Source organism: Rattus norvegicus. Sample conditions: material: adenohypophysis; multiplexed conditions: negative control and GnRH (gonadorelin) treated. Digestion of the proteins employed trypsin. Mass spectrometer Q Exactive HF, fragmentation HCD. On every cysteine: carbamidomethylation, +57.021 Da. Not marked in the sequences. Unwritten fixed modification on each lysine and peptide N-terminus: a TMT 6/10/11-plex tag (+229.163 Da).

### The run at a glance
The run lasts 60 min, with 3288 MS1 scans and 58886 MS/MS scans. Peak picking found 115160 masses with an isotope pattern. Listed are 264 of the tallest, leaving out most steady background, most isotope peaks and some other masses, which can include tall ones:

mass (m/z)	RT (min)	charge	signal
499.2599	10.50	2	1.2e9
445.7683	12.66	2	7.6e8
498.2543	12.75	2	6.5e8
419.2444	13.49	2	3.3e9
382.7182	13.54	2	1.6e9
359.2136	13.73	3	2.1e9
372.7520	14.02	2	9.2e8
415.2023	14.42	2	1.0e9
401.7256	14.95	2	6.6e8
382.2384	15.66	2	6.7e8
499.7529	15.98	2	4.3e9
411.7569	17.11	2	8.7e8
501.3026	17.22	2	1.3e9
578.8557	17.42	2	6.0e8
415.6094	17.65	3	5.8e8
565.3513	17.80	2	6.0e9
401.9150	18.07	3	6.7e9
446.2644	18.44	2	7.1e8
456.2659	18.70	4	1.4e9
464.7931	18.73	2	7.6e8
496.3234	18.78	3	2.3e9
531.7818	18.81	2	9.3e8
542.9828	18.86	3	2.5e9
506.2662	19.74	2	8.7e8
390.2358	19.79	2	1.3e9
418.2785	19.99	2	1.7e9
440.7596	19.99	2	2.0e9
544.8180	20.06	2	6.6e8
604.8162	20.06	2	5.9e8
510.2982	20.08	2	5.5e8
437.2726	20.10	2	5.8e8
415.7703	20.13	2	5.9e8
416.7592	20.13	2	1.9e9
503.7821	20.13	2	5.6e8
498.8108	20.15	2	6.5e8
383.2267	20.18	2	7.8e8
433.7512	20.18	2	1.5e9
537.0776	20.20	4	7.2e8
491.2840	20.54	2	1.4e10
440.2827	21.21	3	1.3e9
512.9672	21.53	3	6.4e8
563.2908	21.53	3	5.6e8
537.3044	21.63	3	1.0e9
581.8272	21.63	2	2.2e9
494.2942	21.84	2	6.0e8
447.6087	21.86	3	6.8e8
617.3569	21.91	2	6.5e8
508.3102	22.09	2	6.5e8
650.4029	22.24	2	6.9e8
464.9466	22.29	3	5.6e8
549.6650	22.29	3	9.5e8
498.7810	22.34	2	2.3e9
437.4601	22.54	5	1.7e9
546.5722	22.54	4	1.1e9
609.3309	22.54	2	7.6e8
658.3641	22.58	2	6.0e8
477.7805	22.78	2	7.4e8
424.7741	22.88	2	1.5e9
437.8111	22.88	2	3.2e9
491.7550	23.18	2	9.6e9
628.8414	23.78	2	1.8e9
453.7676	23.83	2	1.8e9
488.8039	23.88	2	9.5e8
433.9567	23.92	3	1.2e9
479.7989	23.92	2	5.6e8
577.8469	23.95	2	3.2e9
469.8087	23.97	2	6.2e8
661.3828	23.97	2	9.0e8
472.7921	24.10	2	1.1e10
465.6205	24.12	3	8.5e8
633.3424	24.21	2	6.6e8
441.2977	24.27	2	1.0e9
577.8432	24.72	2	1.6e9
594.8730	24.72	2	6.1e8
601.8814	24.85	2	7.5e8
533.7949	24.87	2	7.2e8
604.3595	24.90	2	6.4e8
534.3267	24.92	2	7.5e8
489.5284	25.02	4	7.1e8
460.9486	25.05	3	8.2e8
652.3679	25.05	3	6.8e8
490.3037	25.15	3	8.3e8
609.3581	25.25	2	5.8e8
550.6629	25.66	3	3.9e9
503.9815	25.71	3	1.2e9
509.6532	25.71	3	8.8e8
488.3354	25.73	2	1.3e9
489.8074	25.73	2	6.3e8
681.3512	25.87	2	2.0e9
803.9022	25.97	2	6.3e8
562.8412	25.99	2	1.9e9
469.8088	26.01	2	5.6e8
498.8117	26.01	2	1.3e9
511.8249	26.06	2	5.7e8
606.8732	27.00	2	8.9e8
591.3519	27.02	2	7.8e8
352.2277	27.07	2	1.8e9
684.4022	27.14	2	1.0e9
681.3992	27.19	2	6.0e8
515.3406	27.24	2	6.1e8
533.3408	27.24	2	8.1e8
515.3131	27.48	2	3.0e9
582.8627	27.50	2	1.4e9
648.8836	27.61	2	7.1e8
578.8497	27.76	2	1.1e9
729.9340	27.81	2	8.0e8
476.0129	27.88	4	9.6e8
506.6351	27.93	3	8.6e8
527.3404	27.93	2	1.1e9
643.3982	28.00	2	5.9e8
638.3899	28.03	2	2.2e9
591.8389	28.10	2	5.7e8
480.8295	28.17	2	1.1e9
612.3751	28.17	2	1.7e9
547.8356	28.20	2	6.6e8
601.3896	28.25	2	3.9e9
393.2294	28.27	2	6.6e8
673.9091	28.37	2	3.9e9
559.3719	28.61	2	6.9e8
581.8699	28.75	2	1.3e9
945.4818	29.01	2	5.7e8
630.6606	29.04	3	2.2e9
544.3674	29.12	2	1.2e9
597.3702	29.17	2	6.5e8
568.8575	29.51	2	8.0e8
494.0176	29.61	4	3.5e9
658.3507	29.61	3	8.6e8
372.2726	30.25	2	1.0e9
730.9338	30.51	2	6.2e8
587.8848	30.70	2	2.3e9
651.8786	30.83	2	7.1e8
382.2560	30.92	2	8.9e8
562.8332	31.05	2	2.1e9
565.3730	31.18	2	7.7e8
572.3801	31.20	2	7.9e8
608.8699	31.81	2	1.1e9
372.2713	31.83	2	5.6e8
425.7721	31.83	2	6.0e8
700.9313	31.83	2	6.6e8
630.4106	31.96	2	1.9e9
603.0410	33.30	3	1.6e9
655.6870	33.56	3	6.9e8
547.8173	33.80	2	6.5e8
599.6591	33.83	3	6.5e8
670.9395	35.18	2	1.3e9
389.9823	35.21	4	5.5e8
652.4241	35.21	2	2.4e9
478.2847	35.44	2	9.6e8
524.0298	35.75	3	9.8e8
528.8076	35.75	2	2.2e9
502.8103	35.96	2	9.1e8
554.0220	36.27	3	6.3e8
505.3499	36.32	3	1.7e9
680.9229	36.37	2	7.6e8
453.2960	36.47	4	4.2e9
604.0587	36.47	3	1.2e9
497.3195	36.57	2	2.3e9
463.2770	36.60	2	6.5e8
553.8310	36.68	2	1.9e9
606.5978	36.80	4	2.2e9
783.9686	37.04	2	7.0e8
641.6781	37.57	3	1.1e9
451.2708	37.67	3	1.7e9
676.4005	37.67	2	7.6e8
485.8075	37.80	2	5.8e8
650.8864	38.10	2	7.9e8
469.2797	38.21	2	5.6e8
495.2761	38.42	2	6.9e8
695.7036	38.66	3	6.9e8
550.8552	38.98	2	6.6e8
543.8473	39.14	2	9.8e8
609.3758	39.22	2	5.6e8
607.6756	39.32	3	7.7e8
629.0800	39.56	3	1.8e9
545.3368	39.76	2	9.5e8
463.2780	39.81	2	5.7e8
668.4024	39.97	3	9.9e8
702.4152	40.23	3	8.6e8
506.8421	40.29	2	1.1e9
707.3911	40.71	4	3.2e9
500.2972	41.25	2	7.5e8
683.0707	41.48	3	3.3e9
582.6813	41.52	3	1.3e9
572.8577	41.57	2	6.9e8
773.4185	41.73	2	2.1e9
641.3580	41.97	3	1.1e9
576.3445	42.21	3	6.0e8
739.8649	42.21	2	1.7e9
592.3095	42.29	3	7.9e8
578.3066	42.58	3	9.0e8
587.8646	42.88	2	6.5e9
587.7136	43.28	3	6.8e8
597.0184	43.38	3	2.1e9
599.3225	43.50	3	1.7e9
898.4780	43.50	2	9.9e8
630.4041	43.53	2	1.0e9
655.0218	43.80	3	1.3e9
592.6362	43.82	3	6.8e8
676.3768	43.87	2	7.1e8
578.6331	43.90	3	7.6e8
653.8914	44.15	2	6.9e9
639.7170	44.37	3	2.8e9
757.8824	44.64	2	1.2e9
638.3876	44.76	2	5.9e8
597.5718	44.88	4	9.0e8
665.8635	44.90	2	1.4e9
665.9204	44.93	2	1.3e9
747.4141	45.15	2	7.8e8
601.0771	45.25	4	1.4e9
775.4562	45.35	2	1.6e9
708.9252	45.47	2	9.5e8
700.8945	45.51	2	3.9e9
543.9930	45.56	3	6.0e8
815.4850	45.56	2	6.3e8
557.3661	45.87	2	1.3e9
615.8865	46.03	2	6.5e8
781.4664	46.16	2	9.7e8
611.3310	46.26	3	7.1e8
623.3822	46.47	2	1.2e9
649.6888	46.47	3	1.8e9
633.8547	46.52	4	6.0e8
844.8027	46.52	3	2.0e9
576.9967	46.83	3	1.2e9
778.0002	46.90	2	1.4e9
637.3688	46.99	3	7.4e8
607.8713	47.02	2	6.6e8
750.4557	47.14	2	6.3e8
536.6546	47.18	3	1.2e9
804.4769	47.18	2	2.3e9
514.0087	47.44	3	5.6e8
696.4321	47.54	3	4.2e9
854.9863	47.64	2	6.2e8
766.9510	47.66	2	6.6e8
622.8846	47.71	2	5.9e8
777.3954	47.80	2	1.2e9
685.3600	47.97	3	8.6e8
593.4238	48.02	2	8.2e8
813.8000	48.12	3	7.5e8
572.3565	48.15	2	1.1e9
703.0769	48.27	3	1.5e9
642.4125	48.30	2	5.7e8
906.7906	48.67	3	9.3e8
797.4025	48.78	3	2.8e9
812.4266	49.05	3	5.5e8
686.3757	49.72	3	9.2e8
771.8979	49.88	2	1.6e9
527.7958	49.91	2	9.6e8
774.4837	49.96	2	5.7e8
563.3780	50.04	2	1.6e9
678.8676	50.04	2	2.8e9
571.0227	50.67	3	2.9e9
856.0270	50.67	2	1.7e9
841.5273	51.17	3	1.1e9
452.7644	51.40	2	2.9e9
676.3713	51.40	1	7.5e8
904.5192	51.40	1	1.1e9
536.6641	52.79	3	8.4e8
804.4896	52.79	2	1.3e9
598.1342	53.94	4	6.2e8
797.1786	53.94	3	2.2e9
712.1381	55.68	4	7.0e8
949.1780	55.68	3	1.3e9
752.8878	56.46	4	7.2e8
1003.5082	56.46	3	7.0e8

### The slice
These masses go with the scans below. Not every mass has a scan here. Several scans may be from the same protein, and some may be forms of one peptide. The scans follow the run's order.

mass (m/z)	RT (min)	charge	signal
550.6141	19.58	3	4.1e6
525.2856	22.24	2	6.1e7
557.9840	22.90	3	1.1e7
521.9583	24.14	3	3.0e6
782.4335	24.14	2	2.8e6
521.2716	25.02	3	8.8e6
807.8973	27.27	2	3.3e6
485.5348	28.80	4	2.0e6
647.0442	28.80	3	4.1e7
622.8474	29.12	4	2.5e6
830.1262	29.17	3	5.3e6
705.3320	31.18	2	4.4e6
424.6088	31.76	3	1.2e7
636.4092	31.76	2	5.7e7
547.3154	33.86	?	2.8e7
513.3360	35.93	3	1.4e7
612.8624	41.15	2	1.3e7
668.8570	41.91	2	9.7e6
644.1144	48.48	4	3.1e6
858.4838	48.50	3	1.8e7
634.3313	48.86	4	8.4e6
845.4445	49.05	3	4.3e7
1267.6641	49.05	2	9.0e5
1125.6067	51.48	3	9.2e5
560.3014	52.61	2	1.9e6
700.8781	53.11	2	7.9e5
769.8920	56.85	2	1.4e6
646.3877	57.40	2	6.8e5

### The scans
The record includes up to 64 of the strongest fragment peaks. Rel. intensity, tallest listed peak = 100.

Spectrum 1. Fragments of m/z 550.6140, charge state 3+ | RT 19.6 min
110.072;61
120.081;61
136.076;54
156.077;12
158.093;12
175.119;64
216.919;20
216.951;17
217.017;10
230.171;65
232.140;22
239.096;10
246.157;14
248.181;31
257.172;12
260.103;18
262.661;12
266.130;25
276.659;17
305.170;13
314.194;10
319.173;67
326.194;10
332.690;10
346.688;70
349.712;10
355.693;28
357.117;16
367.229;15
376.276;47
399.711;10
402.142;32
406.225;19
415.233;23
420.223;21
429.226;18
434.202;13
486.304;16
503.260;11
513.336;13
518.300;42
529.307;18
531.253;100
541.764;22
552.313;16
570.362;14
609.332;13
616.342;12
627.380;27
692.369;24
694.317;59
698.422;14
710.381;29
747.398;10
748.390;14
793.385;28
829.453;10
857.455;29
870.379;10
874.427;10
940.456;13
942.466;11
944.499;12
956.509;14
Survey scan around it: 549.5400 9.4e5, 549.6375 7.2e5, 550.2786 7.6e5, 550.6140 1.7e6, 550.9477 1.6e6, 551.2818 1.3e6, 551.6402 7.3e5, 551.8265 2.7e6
Interpreted peaks: 175.119 (y1) | 319.173 (y3) | 434.202 (y4) | 531.253 (y5) | 266.130 (y5++) | 694.317 (y6) | 793.385 (y7) | 940.456 (y8) | 367.229 (b1) | 552.313 (b3) | 276.659 (b3++) | 609.332 (b4) | 305.170 (b4++) | 710.381 (b5) | 355.693 (b5++) | 857.455 (b6) | 429.226 (b6++) | 956.509 (b7) | 158.093 (y1-NH3) | 692.369 (b5-H2O) | 346.688 (b5-H2O++) | 420.223 (b6-H2O++) | 829.453 (a6) | 110.072 (imm H) | 120.081 (imm F) | 136.076 (imm Y) | 230.171 (tag ion)
Candidates:
1. HGQGTFVYPDGSR: 99%
Protein: Radial spoke head 1 homolog (Rsph1, A0A9K3Y812)

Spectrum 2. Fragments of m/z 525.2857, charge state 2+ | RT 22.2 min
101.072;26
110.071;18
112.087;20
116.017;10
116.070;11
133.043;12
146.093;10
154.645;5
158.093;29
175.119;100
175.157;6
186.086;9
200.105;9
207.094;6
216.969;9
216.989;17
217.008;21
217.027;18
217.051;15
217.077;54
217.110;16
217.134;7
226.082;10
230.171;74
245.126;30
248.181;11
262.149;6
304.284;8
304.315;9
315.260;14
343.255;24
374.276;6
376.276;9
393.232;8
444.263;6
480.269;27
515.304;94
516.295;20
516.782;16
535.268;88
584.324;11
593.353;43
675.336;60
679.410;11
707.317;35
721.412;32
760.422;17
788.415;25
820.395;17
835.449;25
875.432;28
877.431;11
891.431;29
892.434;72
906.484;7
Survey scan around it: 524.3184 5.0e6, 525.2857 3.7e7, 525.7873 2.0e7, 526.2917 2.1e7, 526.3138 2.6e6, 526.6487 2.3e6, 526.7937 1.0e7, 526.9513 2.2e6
Interpreted peaks: 175.119 (y1) | 262.149 (y2) | 535.268 (y4) | 707.317 (y6) | 343.255 (b1) | 515.304 (b3) | 675.336 (b4) | 788.415 (b5) | 158.093 (y1-NH3) | 245.126 (y2-NH3) | 315.260 (a1) | 760.422 (a5) | 112.087 (imm R-NH3) | 133.043 (imm C(cam)) | 230.171 (tag ion)
Candidates:
1. LGDCISR: 85%
2. other: 15%
Protein: CD166 antigen (Alcam, O35112)

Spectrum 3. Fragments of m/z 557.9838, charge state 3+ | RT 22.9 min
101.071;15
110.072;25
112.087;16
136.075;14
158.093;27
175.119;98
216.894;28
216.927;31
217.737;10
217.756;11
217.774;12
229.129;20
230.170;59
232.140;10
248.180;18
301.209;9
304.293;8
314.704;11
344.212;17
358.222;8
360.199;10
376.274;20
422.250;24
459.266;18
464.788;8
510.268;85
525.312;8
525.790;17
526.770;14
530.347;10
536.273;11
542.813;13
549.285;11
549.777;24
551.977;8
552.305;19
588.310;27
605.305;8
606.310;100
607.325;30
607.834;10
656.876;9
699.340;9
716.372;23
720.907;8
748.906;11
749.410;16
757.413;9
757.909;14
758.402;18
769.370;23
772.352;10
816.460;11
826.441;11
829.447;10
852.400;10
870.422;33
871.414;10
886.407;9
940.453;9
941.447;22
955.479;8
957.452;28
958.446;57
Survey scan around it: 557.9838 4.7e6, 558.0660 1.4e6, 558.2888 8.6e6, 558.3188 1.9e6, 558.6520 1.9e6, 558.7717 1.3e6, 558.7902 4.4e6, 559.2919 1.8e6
Interpreted peaks: 175.119 (y1) | 232.140 (y2) | 360.199 (y3) | 459.266 (y4) | 588.310 (y5) | 716.372 (y6) | 829.447 (y7) | 314.704 (b3++) | 358.222 (b4++) | 422.250 (b5++) | 542.813 (b7++) | 656.876 (b9++) | 720.907 (b10++) | 749.410 (b11++) | 158.093 (y1-NH3) | 699.340 (y6-NH3) | 551.977 (p-H2O+++) | 552.305 (p-NH3+++) | 101.071 (imm Q) | 112.087 (imm R-NH3) | 230.170 (tag ion)
Candidates:
1. RLESQLQEVQGR: 99%
Protein: Myosin heavy chain 14 (Myh14, A0A8I6A9A3)
Probably mixed in: NFDYTAR/2 at m/z 558.29, with 510.268 (y4) | 606.310 (b3) | 769.370 (b4) | 870.422 (b5)

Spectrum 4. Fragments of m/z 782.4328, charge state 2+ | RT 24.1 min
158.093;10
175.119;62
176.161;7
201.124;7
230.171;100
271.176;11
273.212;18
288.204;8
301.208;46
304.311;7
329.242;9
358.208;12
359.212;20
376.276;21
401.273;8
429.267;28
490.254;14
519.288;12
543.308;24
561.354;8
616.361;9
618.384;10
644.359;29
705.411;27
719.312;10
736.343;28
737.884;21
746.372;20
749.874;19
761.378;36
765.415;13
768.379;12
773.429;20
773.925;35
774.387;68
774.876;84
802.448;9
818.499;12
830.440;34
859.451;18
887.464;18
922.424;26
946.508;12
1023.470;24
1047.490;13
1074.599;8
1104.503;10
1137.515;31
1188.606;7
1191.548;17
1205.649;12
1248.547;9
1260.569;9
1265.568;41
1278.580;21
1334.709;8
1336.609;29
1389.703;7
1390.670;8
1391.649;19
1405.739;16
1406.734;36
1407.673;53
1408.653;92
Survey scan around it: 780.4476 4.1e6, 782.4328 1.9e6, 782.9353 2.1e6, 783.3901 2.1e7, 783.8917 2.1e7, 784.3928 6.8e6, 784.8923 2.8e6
Interpreted peaks: 376.276 (y1) | 561.354 (y3) | 618.384 (y4) | 705.411 (y5) | 818.499 (y6) | 1074.599 (y8) | 1205.649 (y9) | 359.212 (b1) | 490.254 (b2) | 746.372 (b4) | 859.451 (b5) | 1188.606 (b9) | 773.429 (p-H2O++) | 773.925 (p-NH3++) | 230.171 (tag ion)
Candidates:
1. EMQQLSGGQK: 99%
Protein: Structural maintenance of chromosomes protein 3 (Smc3, P97690)
Probably mixed in: AQNTWGCGSSLR/2 at m/z 783.39, with 175.119 (y1) | 288.204 (y2) | 429.267 (b2) | 519.288 (y5) | 543.308 (b3) | 644.359 (b4) | 736.343 (y7) | 830.440 (b5) | 887.464 (b6) | 922.424 (y8) | 1023.470 (y9) | 1047.490 (b7) | 1137.515 (y10) | 1191.548 (b9) | 1265.568 (y11) | 1278.580 (b10)

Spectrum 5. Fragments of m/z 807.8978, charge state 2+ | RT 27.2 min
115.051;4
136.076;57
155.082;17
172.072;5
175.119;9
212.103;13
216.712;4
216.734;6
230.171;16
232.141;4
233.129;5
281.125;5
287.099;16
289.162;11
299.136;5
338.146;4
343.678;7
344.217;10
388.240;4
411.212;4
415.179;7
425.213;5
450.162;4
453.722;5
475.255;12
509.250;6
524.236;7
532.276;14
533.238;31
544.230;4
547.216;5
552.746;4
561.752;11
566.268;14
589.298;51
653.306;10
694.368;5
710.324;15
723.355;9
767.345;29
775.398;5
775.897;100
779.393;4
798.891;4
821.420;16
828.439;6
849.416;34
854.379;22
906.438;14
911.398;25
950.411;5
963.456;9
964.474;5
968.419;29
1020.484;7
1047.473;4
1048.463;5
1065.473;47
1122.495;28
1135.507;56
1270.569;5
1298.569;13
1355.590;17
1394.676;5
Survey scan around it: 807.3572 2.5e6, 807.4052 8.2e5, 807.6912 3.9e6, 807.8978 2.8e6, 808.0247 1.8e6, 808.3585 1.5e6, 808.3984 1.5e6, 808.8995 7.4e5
Interpreted peaks: 175.119 (y1) | 1298.569 (y11) | 388.240 (b2) | 723.355 (b5) | 415.179 (y3-NH3) | 828.439 (y7-CH4SO) | 1047.473 (y9-NH3) | 524.236 (y9-NH3++) | 775.897 (p-CH4SO++) | 798.891 (p-H2O++) | 136.076 (imm Y) | 230.171 (tag ion)
Candidates:
1. SAYGDTIVM[Oxidation]PCR: 35%
2. other: 65%
Protein: CD166 antigen (Alcam, O35112), if the peptide is right

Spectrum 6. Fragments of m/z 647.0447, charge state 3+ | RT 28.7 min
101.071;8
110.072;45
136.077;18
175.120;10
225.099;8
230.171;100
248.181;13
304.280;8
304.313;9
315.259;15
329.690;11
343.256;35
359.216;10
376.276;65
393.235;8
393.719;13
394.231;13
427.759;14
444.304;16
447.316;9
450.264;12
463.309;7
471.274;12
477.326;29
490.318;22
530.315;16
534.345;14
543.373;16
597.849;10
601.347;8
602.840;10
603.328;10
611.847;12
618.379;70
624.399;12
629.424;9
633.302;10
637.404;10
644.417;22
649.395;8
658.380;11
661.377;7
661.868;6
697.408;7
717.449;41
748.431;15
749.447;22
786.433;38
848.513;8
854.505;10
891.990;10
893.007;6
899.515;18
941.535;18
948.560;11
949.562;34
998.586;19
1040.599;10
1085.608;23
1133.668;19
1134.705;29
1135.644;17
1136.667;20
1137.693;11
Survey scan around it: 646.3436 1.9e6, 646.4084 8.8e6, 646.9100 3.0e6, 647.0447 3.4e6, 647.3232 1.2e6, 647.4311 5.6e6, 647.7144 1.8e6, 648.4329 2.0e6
Interpreted peaks: 376.276 (y1) | 490.318 (y2) | 618.379 (y3) | 717.449 (y4) | 854.505 (y5) | 427.759 (y5++) | 941.535 (y6) | 471.274 (y6++) | 1040.599 (y7) | 530.315 (b3) | 658.380 (b4) | 786.433 (b5) | 899.515 (b6) | 998.586 (b7) | 1085.608 (b8) | 611.847 (b9++) | 661.377 (b10++) | 601.347 (y3-NH3) | 1136.667 (y8-NH3) | 602.840 (b9-H2O++) | 603.328 (b9-NH3++) | 225.099 (int. SH) | 101.071 (imm Q) | 110.072 (imm H) | 230.171 (tag ion)
Candidates:
1. QTAQQIVSHVQNK: 99%
Protein: Family with sequence similarity 120 member A (Fam120a, D4AB03)

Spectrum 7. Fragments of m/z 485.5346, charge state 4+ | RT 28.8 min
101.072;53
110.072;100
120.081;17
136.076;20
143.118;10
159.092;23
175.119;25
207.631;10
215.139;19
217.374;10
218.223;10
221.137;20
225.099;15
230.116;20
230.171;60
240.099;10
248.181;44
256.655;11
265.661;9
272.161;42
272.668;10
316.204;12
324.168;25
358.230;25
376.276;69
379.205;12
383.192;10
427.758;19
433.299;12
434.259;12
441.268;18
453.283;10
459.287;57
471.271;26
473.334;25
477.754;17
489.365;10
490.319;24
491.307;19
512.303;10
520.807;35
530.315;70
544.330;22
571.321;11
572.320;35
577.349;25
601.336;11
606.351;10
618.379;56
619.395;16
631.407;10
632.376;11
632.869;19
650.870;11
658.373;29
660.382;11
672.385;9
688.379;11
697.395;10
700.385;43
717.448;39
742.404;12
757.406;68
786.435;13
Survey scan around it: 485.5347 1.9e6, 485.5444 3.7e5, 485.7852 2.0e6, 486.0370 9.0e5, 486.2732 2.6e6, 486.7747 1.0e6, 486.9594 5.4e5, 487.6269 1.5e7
The same neutral mass as scan 6, at another charge and at about the same time. Shared peaks include scan 6's b4, b5, y1, y2, y3, y4, y5++ and y6++.
Interpreted peaks: 376.276 (y1) | 490.319 (y2) | 618.379 (y3) | 717.448 (y4) | 427.758 (y5++) | 471.271 (y6++) | 520.807 (y7++) | 577.349 (y8++) | 358.230 (b1) | 530.315 (b3) | 658.373 (b4) | 786.435 (b5) | 632.376 (y9-H2O++) | 632.869 (y9-NH3++) | 441.268 (b2-H2O) | 512.303 (b3-H2O) | 324.168 (int. VSH) | 101.072 (imm Q) | 110.072 (imm H) | 230.171 (tag ion)
Candidates:
1. QTAQQIVSHVQNK: 99%
Protein: Family with sequence similarity 120 member A (Fam120a, D4AB03)

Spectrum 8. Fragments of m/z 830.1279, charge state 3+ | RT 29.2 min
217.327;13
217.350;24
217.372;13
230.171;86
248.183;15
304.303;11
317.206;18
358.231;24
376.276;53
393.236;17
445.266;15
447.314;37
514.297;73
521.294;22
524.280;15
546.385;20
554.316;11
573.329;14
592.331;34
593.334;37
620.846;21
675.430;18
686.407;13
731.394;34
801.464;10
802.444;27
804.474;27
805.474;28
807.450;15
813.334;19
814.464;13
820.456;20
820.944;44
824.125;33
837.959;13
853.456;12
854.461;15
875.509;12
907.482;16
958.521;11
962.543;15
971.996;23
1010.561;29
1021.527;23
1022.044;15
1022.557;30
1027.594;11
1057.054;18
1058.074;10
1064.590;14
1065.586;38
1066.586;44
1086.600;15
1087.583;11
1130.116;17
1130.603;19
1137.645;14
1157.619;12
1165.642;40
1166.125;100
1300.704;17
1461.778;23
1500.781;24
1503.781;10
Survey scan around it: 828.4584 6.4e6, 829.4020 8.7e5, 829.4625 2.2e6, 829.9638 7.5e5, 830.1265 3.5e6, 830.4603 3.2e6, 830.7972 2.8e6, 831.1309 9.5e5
Interpreted peaks: 376.276 (y1) | 447.314 (y2) | 546.385 (y3) | 675.430 (y4) | 804.474 (y5) | 875.509 (y6) | 962.543 (y7) | 1461.778 (y12) | 731.394 (y12++) | 837.959 (y14++) | 958.521 (y16++) | 1022.557 (y18++) | 1086.600 (y19++) | 317.206 (b1) | 445.266 (b2) | 573.329 (b4) | 686.407 (b5) | 814.464 (b6) | 1027.594 (b8) | 514.297 (b8++) | 807.450 (b14++) | 907.482 (b16++) | 971.996 (b17++) | 1021.527 (b18++) | 1057.054 (b19++) | 1087.583 (y9-NH3) | 854.461 (b7-NH3) | 1010.561 (b8-NH3) | 554.316 (b9-NH3++) | 824.125 (p-H2O+++) | 230.171 (tag ion) | 805.474 (y5 iso1)
Candidates:
1. SQGAIQGRPPYAASAEEVAK: 99%
Protein: Family with sequence similarity 120 member A (Fam120a, D4AB03)

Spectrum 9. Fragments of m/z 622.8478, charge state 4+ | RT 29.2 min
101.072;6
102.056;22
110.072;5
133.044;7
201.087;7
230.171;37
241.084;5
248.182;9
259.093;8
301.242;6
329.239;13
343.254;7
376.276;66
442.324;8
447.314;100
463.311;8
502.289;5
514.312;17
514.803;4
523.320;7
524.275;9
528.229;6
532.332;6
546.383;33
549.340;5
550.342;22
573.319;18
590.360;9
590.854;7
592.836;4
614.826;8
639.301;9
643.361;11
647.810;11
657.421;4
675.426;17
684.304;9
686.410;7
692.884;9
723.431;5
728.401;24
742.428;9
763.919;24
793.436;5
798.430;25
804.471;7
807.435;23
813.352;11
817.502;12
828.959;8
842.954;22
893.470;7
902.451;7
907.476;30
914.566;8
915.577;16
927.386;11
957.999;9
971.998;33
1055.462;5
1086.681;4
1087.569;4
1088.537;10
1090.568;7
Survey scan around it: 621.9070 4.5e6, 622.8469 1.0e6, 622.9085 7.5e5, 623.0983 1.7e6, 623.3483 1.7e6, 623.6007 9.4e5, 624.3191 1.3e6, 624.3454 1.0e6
The same neutral mass as scan 8, at another charge and at about the same time. The peaks in common include that scan's b14++, b16++, b17++, y1, y2, y3, y4 and y5.
Interpreted peaks: 376.276 (y1) | 447.314 (y2) | 546.383 (y3) | 675.426 (y4) | 804.471 (y5) | 502.289 (b3) | 573.319 (b4) | 686.410 (b5) | 692.884 (b11++) | 728.401 (b12++) | 763.919 (b13++) | 807.435 (b14++) | 842.954 (b15++) | 907.476 (b16++) | 971.998 (b17++) | 657.421 (y4-H2O) | 828.959 (y14-H2O++) | 893.470 (y15-NH3++) | 798.430 (b14-H2O++) | 201.087 (int. AE) | 241.084 (int. EE-H2O) | 259.093 (int. EE) | 101.072 (imm Q) | 102.056 (imm E) | 230.171 (tag ion)
Candidates:
1. SQGAIQGRPPYAASAEEVAK: 99%
Protein: Family with sequence similarity 120 member A (Fam120a, D4AB03)

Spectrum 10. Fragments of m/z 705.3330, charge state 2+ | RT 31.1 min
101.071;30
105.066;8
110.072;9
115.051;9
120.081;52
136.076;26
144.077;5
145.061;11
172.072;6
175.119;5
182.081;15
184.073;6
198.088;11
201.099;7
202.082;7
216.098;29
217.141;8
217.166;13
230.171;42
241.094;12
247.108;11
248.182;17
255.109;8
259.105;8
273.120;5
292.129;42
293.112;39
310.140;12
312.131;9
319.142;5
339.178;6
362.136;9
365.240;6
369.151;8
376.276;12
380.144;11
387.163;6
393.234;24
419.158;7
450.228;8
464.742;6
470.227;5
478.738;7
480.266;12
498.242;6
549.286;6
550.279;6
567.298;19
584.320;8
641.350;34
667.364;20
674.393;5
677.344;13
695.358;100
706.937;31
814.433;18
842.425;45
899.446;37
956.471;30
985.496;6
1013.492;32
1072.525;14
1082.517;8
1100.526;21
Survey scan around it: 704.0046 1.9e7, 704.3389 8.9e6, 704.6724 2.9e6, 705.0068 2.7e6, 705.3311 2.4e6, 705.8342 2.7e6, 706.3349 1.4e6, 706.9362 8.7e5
Interpreted peaks: 182.081 (y1) | 310.140 (y2) | 393.234 (b1) | 480.266 (b2) | 567.298 (b3) | 695.358 (b4) | 842.425 (b5) | 899.446 (b6) | 956.471 (b7) | 1013.492 (b8) | 1100.526 (b9) | 292.129 (y2-H2O) | 293.112 (y2-NH3) | 380.144 (y3-NH3) | 549.286 (b3-H2O) | 677.344 (b4-H2O) | 1082.517 (b9-H2O) | 365.240 (a1) | 667.364 (a4) | 814.433 (a5) | 985.496 (a8) | 1072.525 (a9) | 115.051 (int. GG) | 145.061 (int. GS) | 172.072 (int. GGG) | 184.073 (int. GGS-H2O) | 198.088 (int. SQ-H2O) | 202.082 (int. GGS) | 216.098 (int. SQ) | 255.109 (int. GSQ-H2O) | 259.105 (int. GGGS) | 273.120 (int. GSQ) | 319.142 (int. FGGG) | 101.071 (imm Q) | 120.081 (imm F) | 136.076 (imm Y) | 230.171 (tag ion)
Candidates:
1. YSSQFGGGSQY: 99%
Protein: Eukaryotic translation initiation factor 3 subunit D (Eif3d, Q6AYK8)

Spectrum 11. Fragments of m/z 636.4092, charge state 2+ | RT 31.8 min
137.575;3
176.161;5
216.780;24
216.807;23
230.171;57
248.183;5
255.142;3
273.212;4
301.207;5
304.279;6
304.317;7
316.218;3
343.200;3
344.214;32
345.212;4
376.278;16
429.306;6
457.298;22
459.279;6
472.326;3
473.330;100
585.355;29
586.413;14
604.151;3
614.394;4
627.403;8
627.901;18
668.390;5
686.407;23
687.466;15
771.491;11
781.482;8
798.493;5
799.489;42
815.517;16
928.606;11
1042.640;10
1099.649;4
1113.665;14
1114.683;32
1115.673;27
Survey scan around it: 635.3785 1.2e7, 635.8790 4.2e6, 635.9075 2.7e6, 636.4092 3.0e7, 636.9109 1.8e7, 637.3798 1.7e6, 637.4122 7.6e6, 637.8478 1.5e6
Interpreted peaks: 376.278 (y1) | 473.330 (y2) | 586.413 (y3) | 687.466 (y4) | 815.517 (y5) | 928.606 (y6) | 344.214 (b1) | 457.298 (b2) | 585.355 (b3) | 686.407 (b4) | 799.489 (b5) | 798.493 (y5-NH3) | 668.390 (b4-H2O) | 781.482 (b5-H2O) | 316.218 (a1) | 429.306 (a2) | 771.491 (a5) | 627.403 (p-H2O++) | 627.901 (p-NH3++) | 343.200 (int. LQT) | 230.171 (tag ion)
Candidates:
1. NLQTLPK: 99%
Protein: Eukaryotic translation initiation factor 3 subunit D (Eif3d, Q6AYK8) (or a close relative)

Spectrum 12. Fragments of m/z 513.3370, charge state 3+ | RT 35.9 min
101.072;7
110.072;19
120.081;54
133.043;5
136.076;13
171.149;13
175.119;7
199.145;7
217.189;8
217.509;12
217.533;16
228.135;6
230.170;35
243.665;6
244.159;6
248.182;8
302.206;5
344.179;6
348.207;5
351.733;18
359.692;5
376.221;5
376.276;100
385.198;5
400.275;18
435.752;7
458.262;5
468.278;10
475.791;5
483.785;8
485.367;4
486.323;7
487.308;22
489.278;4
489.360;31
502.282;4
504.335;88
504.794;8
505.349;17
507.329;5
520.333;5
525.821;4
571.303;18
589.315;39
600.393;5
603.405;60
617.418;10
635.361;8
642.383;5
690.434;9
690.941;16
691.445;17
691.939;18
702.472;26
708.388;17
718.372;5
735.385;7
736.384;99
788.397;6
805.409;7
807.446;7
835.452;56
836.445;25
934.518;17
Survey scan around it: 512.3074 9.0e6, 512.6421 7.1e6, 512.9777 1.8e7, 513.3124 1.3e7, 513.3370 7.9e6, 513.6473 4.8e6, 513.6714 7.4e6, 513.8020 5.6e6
Interpreted peaks: 376.276 (y1) | 489.360 (y2) | 351.733 (b2++) | 475.791 (b4++) | 507.329 (p-H2O+++) | 120.081 (imm F) | 230.170 (tag ion)
Candidates:
1. KDTFVLK: 50%
2. other: 50%
Protein: Rho GDP dissociation inhibitor beta (Arhgdib, A0A8I5ZXI2), if the peptide is right
Probably mixed in: GASGSFVVVQK/3 at m/z 512.98, with 502.282 (b4) | 504.335 (y2) | 589.315 (b5) | 603.405 (y3) | 702.472 (y4) | 736.384 (b6) | 835.452 (b7) | 934.518 (b8)

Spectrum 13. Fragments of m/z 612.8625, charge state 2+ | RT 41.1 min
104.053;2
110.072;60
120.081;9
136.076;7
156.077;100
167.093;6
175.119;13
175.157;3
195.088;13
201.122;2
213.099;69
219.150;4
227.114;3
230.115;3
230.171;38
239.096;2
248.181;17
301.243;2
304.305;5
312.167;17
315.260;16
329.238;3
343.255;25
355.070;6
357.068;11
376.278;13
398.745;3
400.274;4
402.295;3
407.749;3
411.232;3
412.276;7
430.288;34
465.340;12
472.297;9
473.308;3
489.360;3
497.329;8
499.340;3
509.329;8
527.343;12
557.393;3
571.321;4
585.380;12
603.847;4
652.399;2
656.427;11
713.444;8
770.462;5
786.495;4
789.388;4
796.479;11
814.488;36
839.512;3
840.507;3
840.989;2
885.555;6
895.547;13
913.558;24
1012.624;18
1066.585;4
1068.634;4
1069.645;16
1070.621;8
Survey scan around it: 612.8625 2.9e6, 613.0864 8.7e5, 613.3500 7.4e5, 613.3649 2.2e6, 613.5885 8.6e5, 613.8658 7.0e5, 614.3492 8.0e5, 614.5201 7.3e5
Interpreted peaks: 156.077 (y1) | 213.099 (y2) | 312.167 (y3) | 411.232 (y4) | 343.255 (b1) | 472.297 (b2) | 585.380 (b3) | 656.427 (b4) | 713.444 (b5) | 814.488 (b6) | 913.558 (b7) | 1012.624 (b8) | 1069.645 (b9) | 195.088 (y2-H2O) | 796.479 (b6-H2O) | 895.547 (b7-H2O) | 315.260 (a1) | 557.393 (a3) | 786.495 (a6) | 201.122 (int. TV) | 230.115 (int. AGT) | 110.072 (imm H) | 230.171 (tag ion)
Candidates:
1. LEIAGTVVGH: 99%
Protein: Family with sequence similarity 120 member A (Fam120a, D4AB03)

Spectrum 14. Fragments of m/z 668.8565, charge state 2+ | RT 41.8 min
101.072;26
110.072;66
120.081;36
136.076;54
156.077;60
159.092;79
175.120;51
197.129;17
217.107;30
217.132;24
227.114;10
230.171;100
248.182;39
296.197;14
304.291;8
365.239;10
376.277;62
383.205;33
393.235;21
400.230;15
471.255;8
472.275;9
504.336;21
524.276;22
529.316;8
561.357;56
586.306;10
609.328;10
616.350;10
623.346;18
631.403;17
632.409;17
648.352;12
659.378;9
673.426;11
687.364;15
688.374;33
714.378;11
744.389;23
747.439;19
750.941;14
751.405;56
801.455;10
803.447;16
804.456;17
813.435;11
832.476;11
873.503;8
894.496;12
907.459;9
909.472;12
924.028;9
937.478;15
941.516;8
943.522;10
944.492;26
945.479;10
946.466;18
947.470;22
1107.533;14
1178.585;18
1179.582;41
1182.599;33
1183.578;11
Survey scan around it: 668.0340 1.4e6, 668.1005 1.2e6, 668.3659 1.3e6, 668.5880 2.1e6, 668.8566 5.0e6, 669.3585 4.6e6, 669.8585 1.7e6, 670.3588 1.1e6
Interpreted peaks: 175.120 (y1) | 400.230 (y4) | 586.306 (y5) | 714.378 (y6) | 813.435 (y7) | 944.492 (y8) | 393.235 (b1) | 524.276 (b2) | 623.346 (b3) | 751.405 (b4) | 937.478 (b5) | 383.205 (y4-NH3) | 365.239 (a1) | 101.072 (imm Q) | 136.076 (imm Y) | 159.092 (imm W) | 230.171 (tag ion)
Candidates:
1. YMVQWPGAR: 99%
Protein: Family with sequence similarity 120 member A (Fam120a, D4AB03)

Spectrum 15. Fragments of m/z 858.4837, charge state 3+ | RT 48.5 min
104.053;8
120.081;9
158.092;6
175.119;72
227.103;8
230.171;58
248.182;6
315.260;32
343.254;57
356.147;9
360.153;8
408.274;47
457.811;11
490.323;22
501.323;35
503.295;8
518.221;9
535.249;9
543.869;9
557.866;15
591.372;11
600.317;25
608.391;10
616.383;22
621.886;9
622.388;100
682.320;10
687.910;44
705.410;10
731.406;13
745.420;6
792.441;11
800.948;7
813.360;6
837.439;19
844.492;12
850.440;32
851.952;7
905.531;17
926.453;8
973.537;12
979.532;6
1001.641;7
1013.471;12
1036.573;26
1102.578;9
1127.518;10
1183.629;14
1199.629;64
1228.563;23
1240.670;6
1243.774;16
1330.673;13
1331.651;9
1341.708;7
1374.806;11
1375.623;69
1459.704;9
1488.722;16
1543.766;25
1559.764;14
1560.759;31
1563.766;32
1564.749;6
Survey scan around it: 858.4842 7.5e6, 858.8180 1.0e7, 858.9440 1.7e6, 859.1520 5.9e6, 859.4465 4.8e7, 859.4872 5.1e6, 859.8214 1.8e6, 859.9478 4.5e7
Interpreted peaks: 175.119 (y1) | 503.295 (y4) | 616.383 (y5) | 731.406 (y6) | 844.492 (y7) | 973.537 (y8) | 1102.578 (y9) | 1199.629 (y10) | 600.317 (y10++) | 1330.673 (y11) | 1459.704 (y12) | 408.274 (b3++) | 457.811 (b4++) | 1001.641 (b5) | 501.323 (b5++) | 557.866 (b6++) | 1243.774 (b7) | 622.388 (b7++) | 1374.806 (b8) | 687.910 (b8++) | 800.948 (b10++) | 979.532 (b13++) | 158.092 (y1-NH3) | 792.441 (b10-NH3++) | 227.103 (int. PE) | 356.147 (int. PEE) | 104.053 (imm M) | 230.171 (tag ion)
Candidates:
1. KLDVSIEMPEELDISQLR: 99%
Protein: Ubiquitin carboxyl-terminal hydrolase (Usp5, A6ILL7)
Probably mixed in: IFTNSLMFGTSDR/2 at m/z 859.45, with 490.323 (b2) | 535.249 (y5) | 591.372 (b3) | 682.320 (y6) | 705.410 (b4) | 813.360 (y7) | 905.531 (b6) | 1013.471 (y9) | 1036.573 (b7) | 1127.518 (y10) | 1228.563 (y11) | 1240.670 (b9) | 1341.708 (b10) | 1543.766 (b12)

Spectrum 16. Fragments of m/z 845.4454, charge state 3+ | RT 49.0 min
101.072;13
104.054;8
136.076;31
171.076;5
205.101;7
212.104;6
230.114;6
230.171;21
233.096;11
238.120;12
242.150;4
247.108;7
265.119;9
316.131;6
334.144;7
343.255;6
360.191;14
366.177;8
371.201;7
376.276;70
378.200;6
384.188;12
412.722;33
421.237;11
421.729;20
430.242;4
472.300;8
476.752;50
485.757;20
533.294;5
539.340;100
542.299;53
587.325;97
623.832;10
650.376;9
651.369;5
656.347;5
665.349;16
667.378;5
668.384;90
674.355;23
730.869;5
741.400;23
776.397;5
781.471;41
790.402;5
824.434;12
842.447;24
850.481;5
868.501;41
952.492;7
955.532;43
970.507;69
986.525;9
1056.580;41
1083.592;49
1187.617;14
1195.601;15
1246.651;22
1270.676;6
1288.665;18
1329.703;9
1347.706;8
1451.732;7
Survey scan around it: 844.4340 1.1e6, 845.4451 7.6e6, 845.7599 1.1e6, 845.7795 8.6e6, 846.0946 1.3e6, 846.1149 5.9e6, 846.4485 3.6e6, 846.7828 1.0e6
Interpreted peaks: 376.276 (y1) | 539.340 (y2) | 668.384 (y3) | 781.471 (y4) | 868.501 (y5) | 955.532 (y6) | 1056.580 (y7) | 1187.617 (y8) | 1288.665 (y9) | 1451.732 (y10) | 472.300 (b2) | 587.325 (b3) | 741.400 (b5) | 842.447 (b6) | 970.507 (b7) | 1083.592 (b8) | 1246.651 (b9) | 1347.706 (b10) | 650.376 (y3-H2O) | 824.434 (b6-H2O) | 952.492 (b7-H2O) | 1329.703 (b10-H2O) | 205.101 (int. TM-CO) | 212.104 (int. TQ-H2O) | 230.114 (int. TQ) | 233.096 (int. TM) | 242.150 (int. QL) | 247.108 (int. YT-H2O) | 265.119 (int. YT) | 316.131 (int. TMT-H2O) | 334.144 (int. TMT) | 384.188 (int. PGTQ) | 101.072 (imm Q) | 104.054 (imm M) | 136.076 (imm Y) | 230.171 (tag ion)
Candidates:
1. EIDPGTQLYTMTSSLEYK: 98%
Protein: CD166 antigen (Alcam, O35112)

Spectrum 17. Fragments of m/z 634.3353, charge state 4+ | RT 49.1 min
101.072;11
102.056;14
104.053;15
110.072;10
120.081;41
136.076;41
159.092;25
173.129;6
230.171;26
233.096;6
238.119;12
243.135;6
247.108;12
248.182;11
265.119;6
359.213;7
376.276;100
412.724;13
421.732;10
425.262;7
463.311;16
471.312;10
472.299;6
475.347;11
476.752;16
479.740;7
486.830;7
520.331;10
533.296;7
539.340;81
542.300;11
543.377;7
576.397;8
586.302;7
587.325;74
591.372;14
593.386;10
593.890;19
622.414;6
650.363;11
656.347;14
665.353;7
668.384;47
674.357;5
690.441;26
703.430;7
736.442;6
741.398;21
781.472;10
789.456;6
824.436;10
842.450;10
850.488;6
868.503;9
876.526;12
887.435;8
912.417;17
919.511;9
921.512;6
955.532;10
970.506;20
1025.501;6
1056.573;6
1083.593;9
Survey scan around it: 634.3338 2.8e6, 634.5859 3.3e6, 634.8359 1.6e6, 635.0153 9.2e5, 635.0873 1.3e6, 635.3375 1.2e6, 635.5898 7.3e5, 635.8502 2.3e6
The same neutral mass as scan 16, in a different charge state and at about the same time. Recurring here: scan 16's b8, y1, y2, y3, y4, y5, y6 and y7.
Interpreted peaks: 376.276 (y1) | 539.340 (y2) | 668.384 (y3) | 781.472 (y4) | 868.503 (y5) | 955.532 (y6) | 1056.573 (y7) | 359.213 (b1) | 472.299 (b2) | 587.325 (b3) | 741.398 (b5) | 842.450 (b6) | 970.506 (b7) | 1083.593 (b8) | 850.488 (y5-H2O) | 824.436 (b6-H2O) | 233.096 (int. TM) | 243.135 (int. LE) | 247.108 (int. YT-H2O) | 265.119 (int. YT) | 101.072 (imm Q) | 102.056 (imm E) | 104.053 (imm M) | 136.076 (imm Y) | 230.171 (tag ion)
Candidates:
1. EIDPGTQLYTMTSSLEYK: 99%
Protein: CD166 antigen (Alcam, O35112)
Probably mixed in: TFLVWINEEDHLR/3 at m/z 634.35, with 425.262 (y3) | 591.372 (b3) | 690.441 (b4) | 912.417 (y7) | 1025.501 (y8)

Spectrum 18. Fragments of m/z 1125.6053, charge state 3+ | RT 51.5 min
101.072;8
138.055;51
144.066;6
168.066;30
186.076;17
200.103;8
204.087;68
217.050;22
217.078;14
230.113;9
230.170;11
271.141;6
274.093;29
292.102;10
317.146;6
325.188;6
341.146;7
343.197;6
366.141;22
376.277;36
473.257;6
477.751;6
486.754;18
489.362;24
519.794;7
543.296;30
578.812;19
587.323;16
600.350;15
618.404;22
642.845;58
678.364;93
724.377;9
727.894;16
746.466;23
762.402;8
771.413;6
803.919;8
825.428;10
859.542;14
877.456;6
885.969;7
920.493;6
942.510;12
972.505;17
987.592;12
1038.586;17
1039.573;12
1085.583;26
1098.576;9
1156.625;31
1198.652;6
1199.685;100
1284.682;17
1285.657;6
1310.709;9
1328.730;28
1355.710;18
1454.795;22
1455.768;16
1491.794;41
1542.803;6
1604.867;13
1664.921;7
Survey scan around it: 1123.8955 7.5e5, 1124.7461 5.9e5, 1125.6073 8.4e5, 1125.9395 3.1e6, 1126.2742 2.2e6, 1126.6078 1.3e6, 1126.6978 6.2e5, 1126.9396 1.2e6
Interpreted peaks: 376.277 (y1) | 489.362 (y2) | 618.404 (y3) | 746.466 (y4) | 859.542 (y5) | 1199.685 (y8) | 600.350 (y8++) | 1328.730 (y9) | 1491.794 (y10) | 1604.867 (y11) | 724.377 (b4) | 825.428 (b5) | 972.505 (b6) | 486.754 (b6++) | 1085.583 (b7) | 543.296 (b7++) | 1156.625 (b8) | 578.812 (b8++) | 1284.682 (b9) | 642.845 (b9++) | 1355.710 (b10) | 678.364 (b10++) | 1454.795 (b11) | 727.894 (b11++) | 771.413 (b12++) | 885.969 (b14++) | 942.510 (b15++) | 1310.709 (y9-H2O) | 477.751 (b6-H2O++) | 762.402 (b12-H2O++) | 877.456 (b14-NH3++) | 200.103 (int. AQ) | 230.113 (int. TQ) | 271.141 (int. AQA) | 317.146 (int. STQ) | 325.188 (int. TQL-H2O) | 341.146 (int. PDQ) | 343.197 (int. TQL) | 101.072 (imm Q) | 230.170 (tag ion)
Candidates:
1. HELDTFLAQAVSTQLYEPDQLQELK: 99%
Protein: a variant or close relative of Family with sequence similarity 120 member A (Fam120a, D4AB03)

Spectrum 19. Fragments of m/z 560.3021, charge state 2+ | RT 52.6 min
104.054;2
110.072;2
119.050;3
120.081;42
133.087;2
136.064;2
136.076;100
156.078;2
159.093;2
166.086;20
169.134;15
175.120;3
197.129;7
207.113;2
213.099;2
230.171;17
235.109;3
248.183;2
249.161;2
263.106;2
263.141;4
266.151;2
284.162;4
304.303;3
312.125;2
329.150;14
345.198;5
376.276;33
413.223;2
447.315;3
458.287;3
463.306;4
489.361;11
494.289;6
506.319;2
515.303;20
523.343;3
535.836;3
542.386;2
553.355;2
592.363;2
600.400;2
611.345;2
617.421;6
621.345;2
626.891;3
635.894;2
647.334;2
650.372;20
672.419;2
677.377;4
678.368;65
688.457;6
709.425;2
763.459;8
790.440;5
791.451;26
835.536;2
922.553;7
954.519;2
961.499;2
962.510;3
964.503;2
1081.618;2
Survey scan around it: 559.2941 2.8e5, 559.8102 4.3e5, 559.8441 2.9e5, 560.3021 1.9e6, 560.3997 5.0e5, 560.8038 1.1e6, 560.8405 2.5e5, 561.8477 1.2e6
Interpreted peaks: 166.086 (y1) | 329.150 (y2) | 345.198 (b1) | 515.303 (b3) | 678.368 (b4) | 791.451 (b5) | 954.519 (b6) | 650.372 (a4) | 763.459 (a5) | 120.081 (imm F) | 136.076 (imm Y) | 230.171 (tag ion)
Candidates:
1. DLGYIYF: 98%
Protein: Ubiquitin carboxyl-terminal hydrolase (Usp5, A6ILL7)

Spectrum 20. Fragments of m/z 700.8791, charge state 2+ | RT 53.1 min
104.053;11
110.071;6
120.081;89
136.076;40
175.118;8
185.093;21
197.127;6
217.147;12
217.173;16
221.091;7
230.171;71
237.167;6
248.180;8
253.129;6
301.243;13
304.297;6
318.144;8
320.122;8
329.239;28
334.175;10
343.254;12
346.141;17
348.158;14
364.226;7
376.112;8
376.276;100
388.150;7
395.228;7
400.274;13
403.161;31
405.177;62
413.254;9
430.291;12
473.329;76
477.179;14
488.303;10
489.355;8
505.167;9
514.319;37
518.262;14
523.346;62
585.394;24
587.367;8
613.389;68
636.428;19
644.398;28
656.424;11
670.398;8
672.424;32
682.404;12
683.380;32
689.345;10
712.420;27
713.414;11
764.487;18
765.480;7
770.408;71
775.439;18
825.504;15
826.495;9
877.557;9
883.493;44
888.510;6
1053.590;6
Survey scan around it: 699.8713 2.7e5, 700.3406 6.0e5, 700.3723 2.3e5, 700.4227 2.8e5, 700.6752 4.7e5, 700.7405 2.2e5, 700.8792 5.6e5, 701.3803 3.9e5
Interpreted peaks: no ion series assigned
Candidates: not identified

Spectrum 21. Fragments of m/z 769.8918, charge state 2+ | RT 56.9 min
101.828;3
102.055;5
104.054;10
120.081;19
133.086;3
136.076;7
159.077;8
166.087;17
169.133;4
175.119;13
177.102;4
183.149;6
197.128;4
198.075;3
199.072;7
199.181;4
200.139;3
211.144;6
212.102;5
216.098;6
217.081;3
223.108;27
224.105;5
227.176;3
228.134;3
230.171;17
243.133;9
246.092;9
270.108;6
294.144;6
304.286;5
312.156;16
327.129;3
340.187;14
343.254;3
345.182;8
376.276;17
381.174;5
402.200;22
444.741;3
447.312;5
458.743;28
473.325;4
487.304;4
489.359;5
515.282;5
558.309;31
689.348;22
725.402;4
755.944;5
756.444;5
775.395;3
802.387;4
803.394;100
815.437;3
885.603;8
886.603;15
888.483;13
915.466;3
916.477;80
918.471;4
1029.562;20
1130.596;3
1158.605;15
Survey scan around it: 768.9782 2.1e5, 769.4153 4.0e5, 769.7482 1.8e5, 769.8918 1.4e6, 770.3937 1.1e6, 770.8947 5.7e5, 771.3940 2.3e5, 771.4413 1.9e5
Interpreted peaks: 166.087 (y1) | 223.108 (y2) | 294.144 (y3) | 381.174 (y4) | 558.309 (b3) | 689.348 (b4) | 803.394 (b5) | 916.477 (b6) | 1029.562 (b7) | 1158.605 (b8) | 775.395 (a5) | 888.483 (a6) | 159.077 (int. SA) | 199.072 (int. ES-H2O) | 199.181 (int. LL-CO) | 200.139 (int. NL-CO) | 216.098 (int. SAG) | 217.081 (int. ES) | 227.176 (int. LL) | 228.134 (int. NL) | 243.133 (int. LE) | 246.092 (int. MN) | 102.055 (imm E) | 104.054 (imm M) | 120.081 (imm F) | 230.171 (tag ion)
Candidates:
1. NDVMNLLESAGF: 99%
Protein: Structural maintenance of chromosomes protein 3 (Smc3, P97690)

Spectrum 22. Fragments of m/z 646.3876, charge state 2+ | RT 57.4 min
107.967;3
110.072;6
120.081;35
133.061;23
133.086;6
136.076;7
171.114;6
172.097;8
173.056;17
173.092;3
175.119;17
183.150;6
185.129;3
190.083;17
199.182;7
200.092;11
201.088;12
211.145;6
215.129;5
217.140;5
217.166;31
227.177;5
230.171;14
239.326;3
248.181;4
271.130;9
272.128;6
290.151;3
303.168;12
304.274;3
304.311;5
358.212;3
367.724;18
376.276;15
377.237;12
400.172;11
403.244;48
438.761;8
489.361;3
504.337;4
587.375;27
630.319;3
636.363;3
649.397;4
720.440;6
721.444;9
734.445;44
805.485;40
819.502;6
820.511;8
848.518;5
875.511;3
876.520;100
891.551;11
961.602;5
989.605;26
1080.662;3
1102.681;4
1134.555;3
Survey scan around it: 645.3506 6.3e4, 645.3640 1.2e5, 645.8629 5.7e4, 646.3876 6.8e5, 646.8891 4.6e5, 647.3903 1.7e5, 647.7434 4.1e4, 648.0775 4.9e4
Interpreted peaks: 133.061 (y1) | 190.083 (y2) | 303.168 (y3) | 377.237 (b1) | 587.375 (b3) | 734.445 (b4) | 805.485 (b5) | 876.520 (b6) | 989.605 (b7) | 1102.681 (b8) | 173.056 (y2-NH3) | 171.114 (int. LG) | 183.150 (int. PI-CO) | 185.129 (int. AL) | 199.182 (int. LL-CO) | 211.145 (int. PI) | 227.177 (int. LL) | 290.151 (int. FAA) | 358.212 (int. PIF) | 120.081 (imm F) | 230.171 (tag ion)
Candidates:
1. FPIFAALLGN: 99%
Protein: Family with sequence similarity 120 member A (Fam120a, D4AB03)

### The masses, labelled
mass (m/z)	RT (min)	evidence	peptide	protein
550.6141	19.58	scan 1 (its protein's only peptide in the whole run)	HGQGTFVYPDGSR	Rsph1 (rests on one peptide)
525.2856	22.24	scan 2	LGDCISR	Alcam
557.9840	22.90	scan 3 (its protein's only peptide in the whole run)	RLESQLQEVQGR	Myh14 (rests on one peptide)
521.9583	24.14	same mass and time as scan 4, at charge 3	EMQQLSGGQK	Smc3
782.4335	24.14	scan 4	EMQQLSGGQK	Smc3
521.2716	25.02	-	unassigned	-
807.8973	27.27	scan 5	SAYGDTIVM[Oxidation]PCR (only a guess)	Alcam, if the peptide is right
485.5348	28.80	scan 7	QTAQQIVSHVQNK	Fam120a
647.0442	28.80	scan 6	QTAQQIVSHVQNK	Fam120a
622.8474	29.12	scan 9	SQGAIQGRPPYAASAEEVAK	Fam120a
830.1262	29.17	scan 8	SQGAIQGRPPYAASAEEVAK	Fam120a
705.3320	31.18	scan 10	YSSQFGGGSQY	Eif3d
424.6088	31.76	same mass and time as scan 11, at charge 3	NLQTLPK	Eif3d (or a close relative)
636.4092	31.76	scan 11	NLQTLPK	Eif3d (or a close relative)
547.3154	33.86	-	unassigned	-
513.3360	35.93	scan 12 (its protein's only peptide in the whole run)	KDTFVLK (uncertain)	Arhgdib, if the peptide is right (rests on one peptide)
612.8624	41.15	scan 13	LEIAGTVVGH	Fam120a
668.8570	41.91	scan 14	YMVQWPGAR	Fam120a
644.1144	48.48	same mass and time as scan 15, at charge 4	KLDVSIEMPEELDISQLR	Usp5
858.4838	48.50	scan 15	KLDVSIEMPEELDISQLR	Usp5
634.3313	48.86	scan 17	EIDPGTQLYTMTSSLEYK	Alcam
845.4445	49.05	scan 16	EIDPGTQLYTMTSSLEYK	Alcam
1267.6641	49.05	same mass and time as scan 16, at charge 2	EIDPGTQLYTMTSSLEYK	Alcam
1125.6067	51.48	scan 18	HELDTFLAQAVSTQLYEPDQLQELK	a variant or close relative of Fam120a
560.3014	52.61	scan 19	DLGYIYF	Usp5
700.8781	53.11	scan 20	unassigned	-
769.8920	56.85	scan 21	NDVMNLLESAGF	Smc3
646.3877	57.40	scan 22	FPIFAALLGN	Fam120a

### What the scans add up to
- Scans 2, 16 and 17: 2 peptides of CD166 antigen (Alcam, O35112). These scans cover residues 154-160 and 191-208 of its 583 residues. Scan 5 may belong here too.
- Scans 4 and 21: 2 peptides of Structural maintenance of chromosomes protein 3 (Smc3, P97690). These scans cover residues 119-130 and 1111-1120 of its 1191 residues.
- Scans 6, 7, 8, 9, 13, 14, 18 and 22: 6 peptides of Family with sequence similarity 120 member A (Fam120a, D4AB03) or of its close relatives.
- Scans 10 and 11: 2 peptides of Eukaryotic translation initiation factor 3 subunit D (Eif3d, Q6AYK8). These scans cover residues 59-69 and 118-124 of its 548 residues. 1 of the peptides could also come from a close relative.
- Scans 15 and 19: 2 peptides of Ubiquitin carboxyl-terminal hydrolase (Usp5, A6ILL7). These scans cover residues 586-603 and 846-852 of its 858 residues.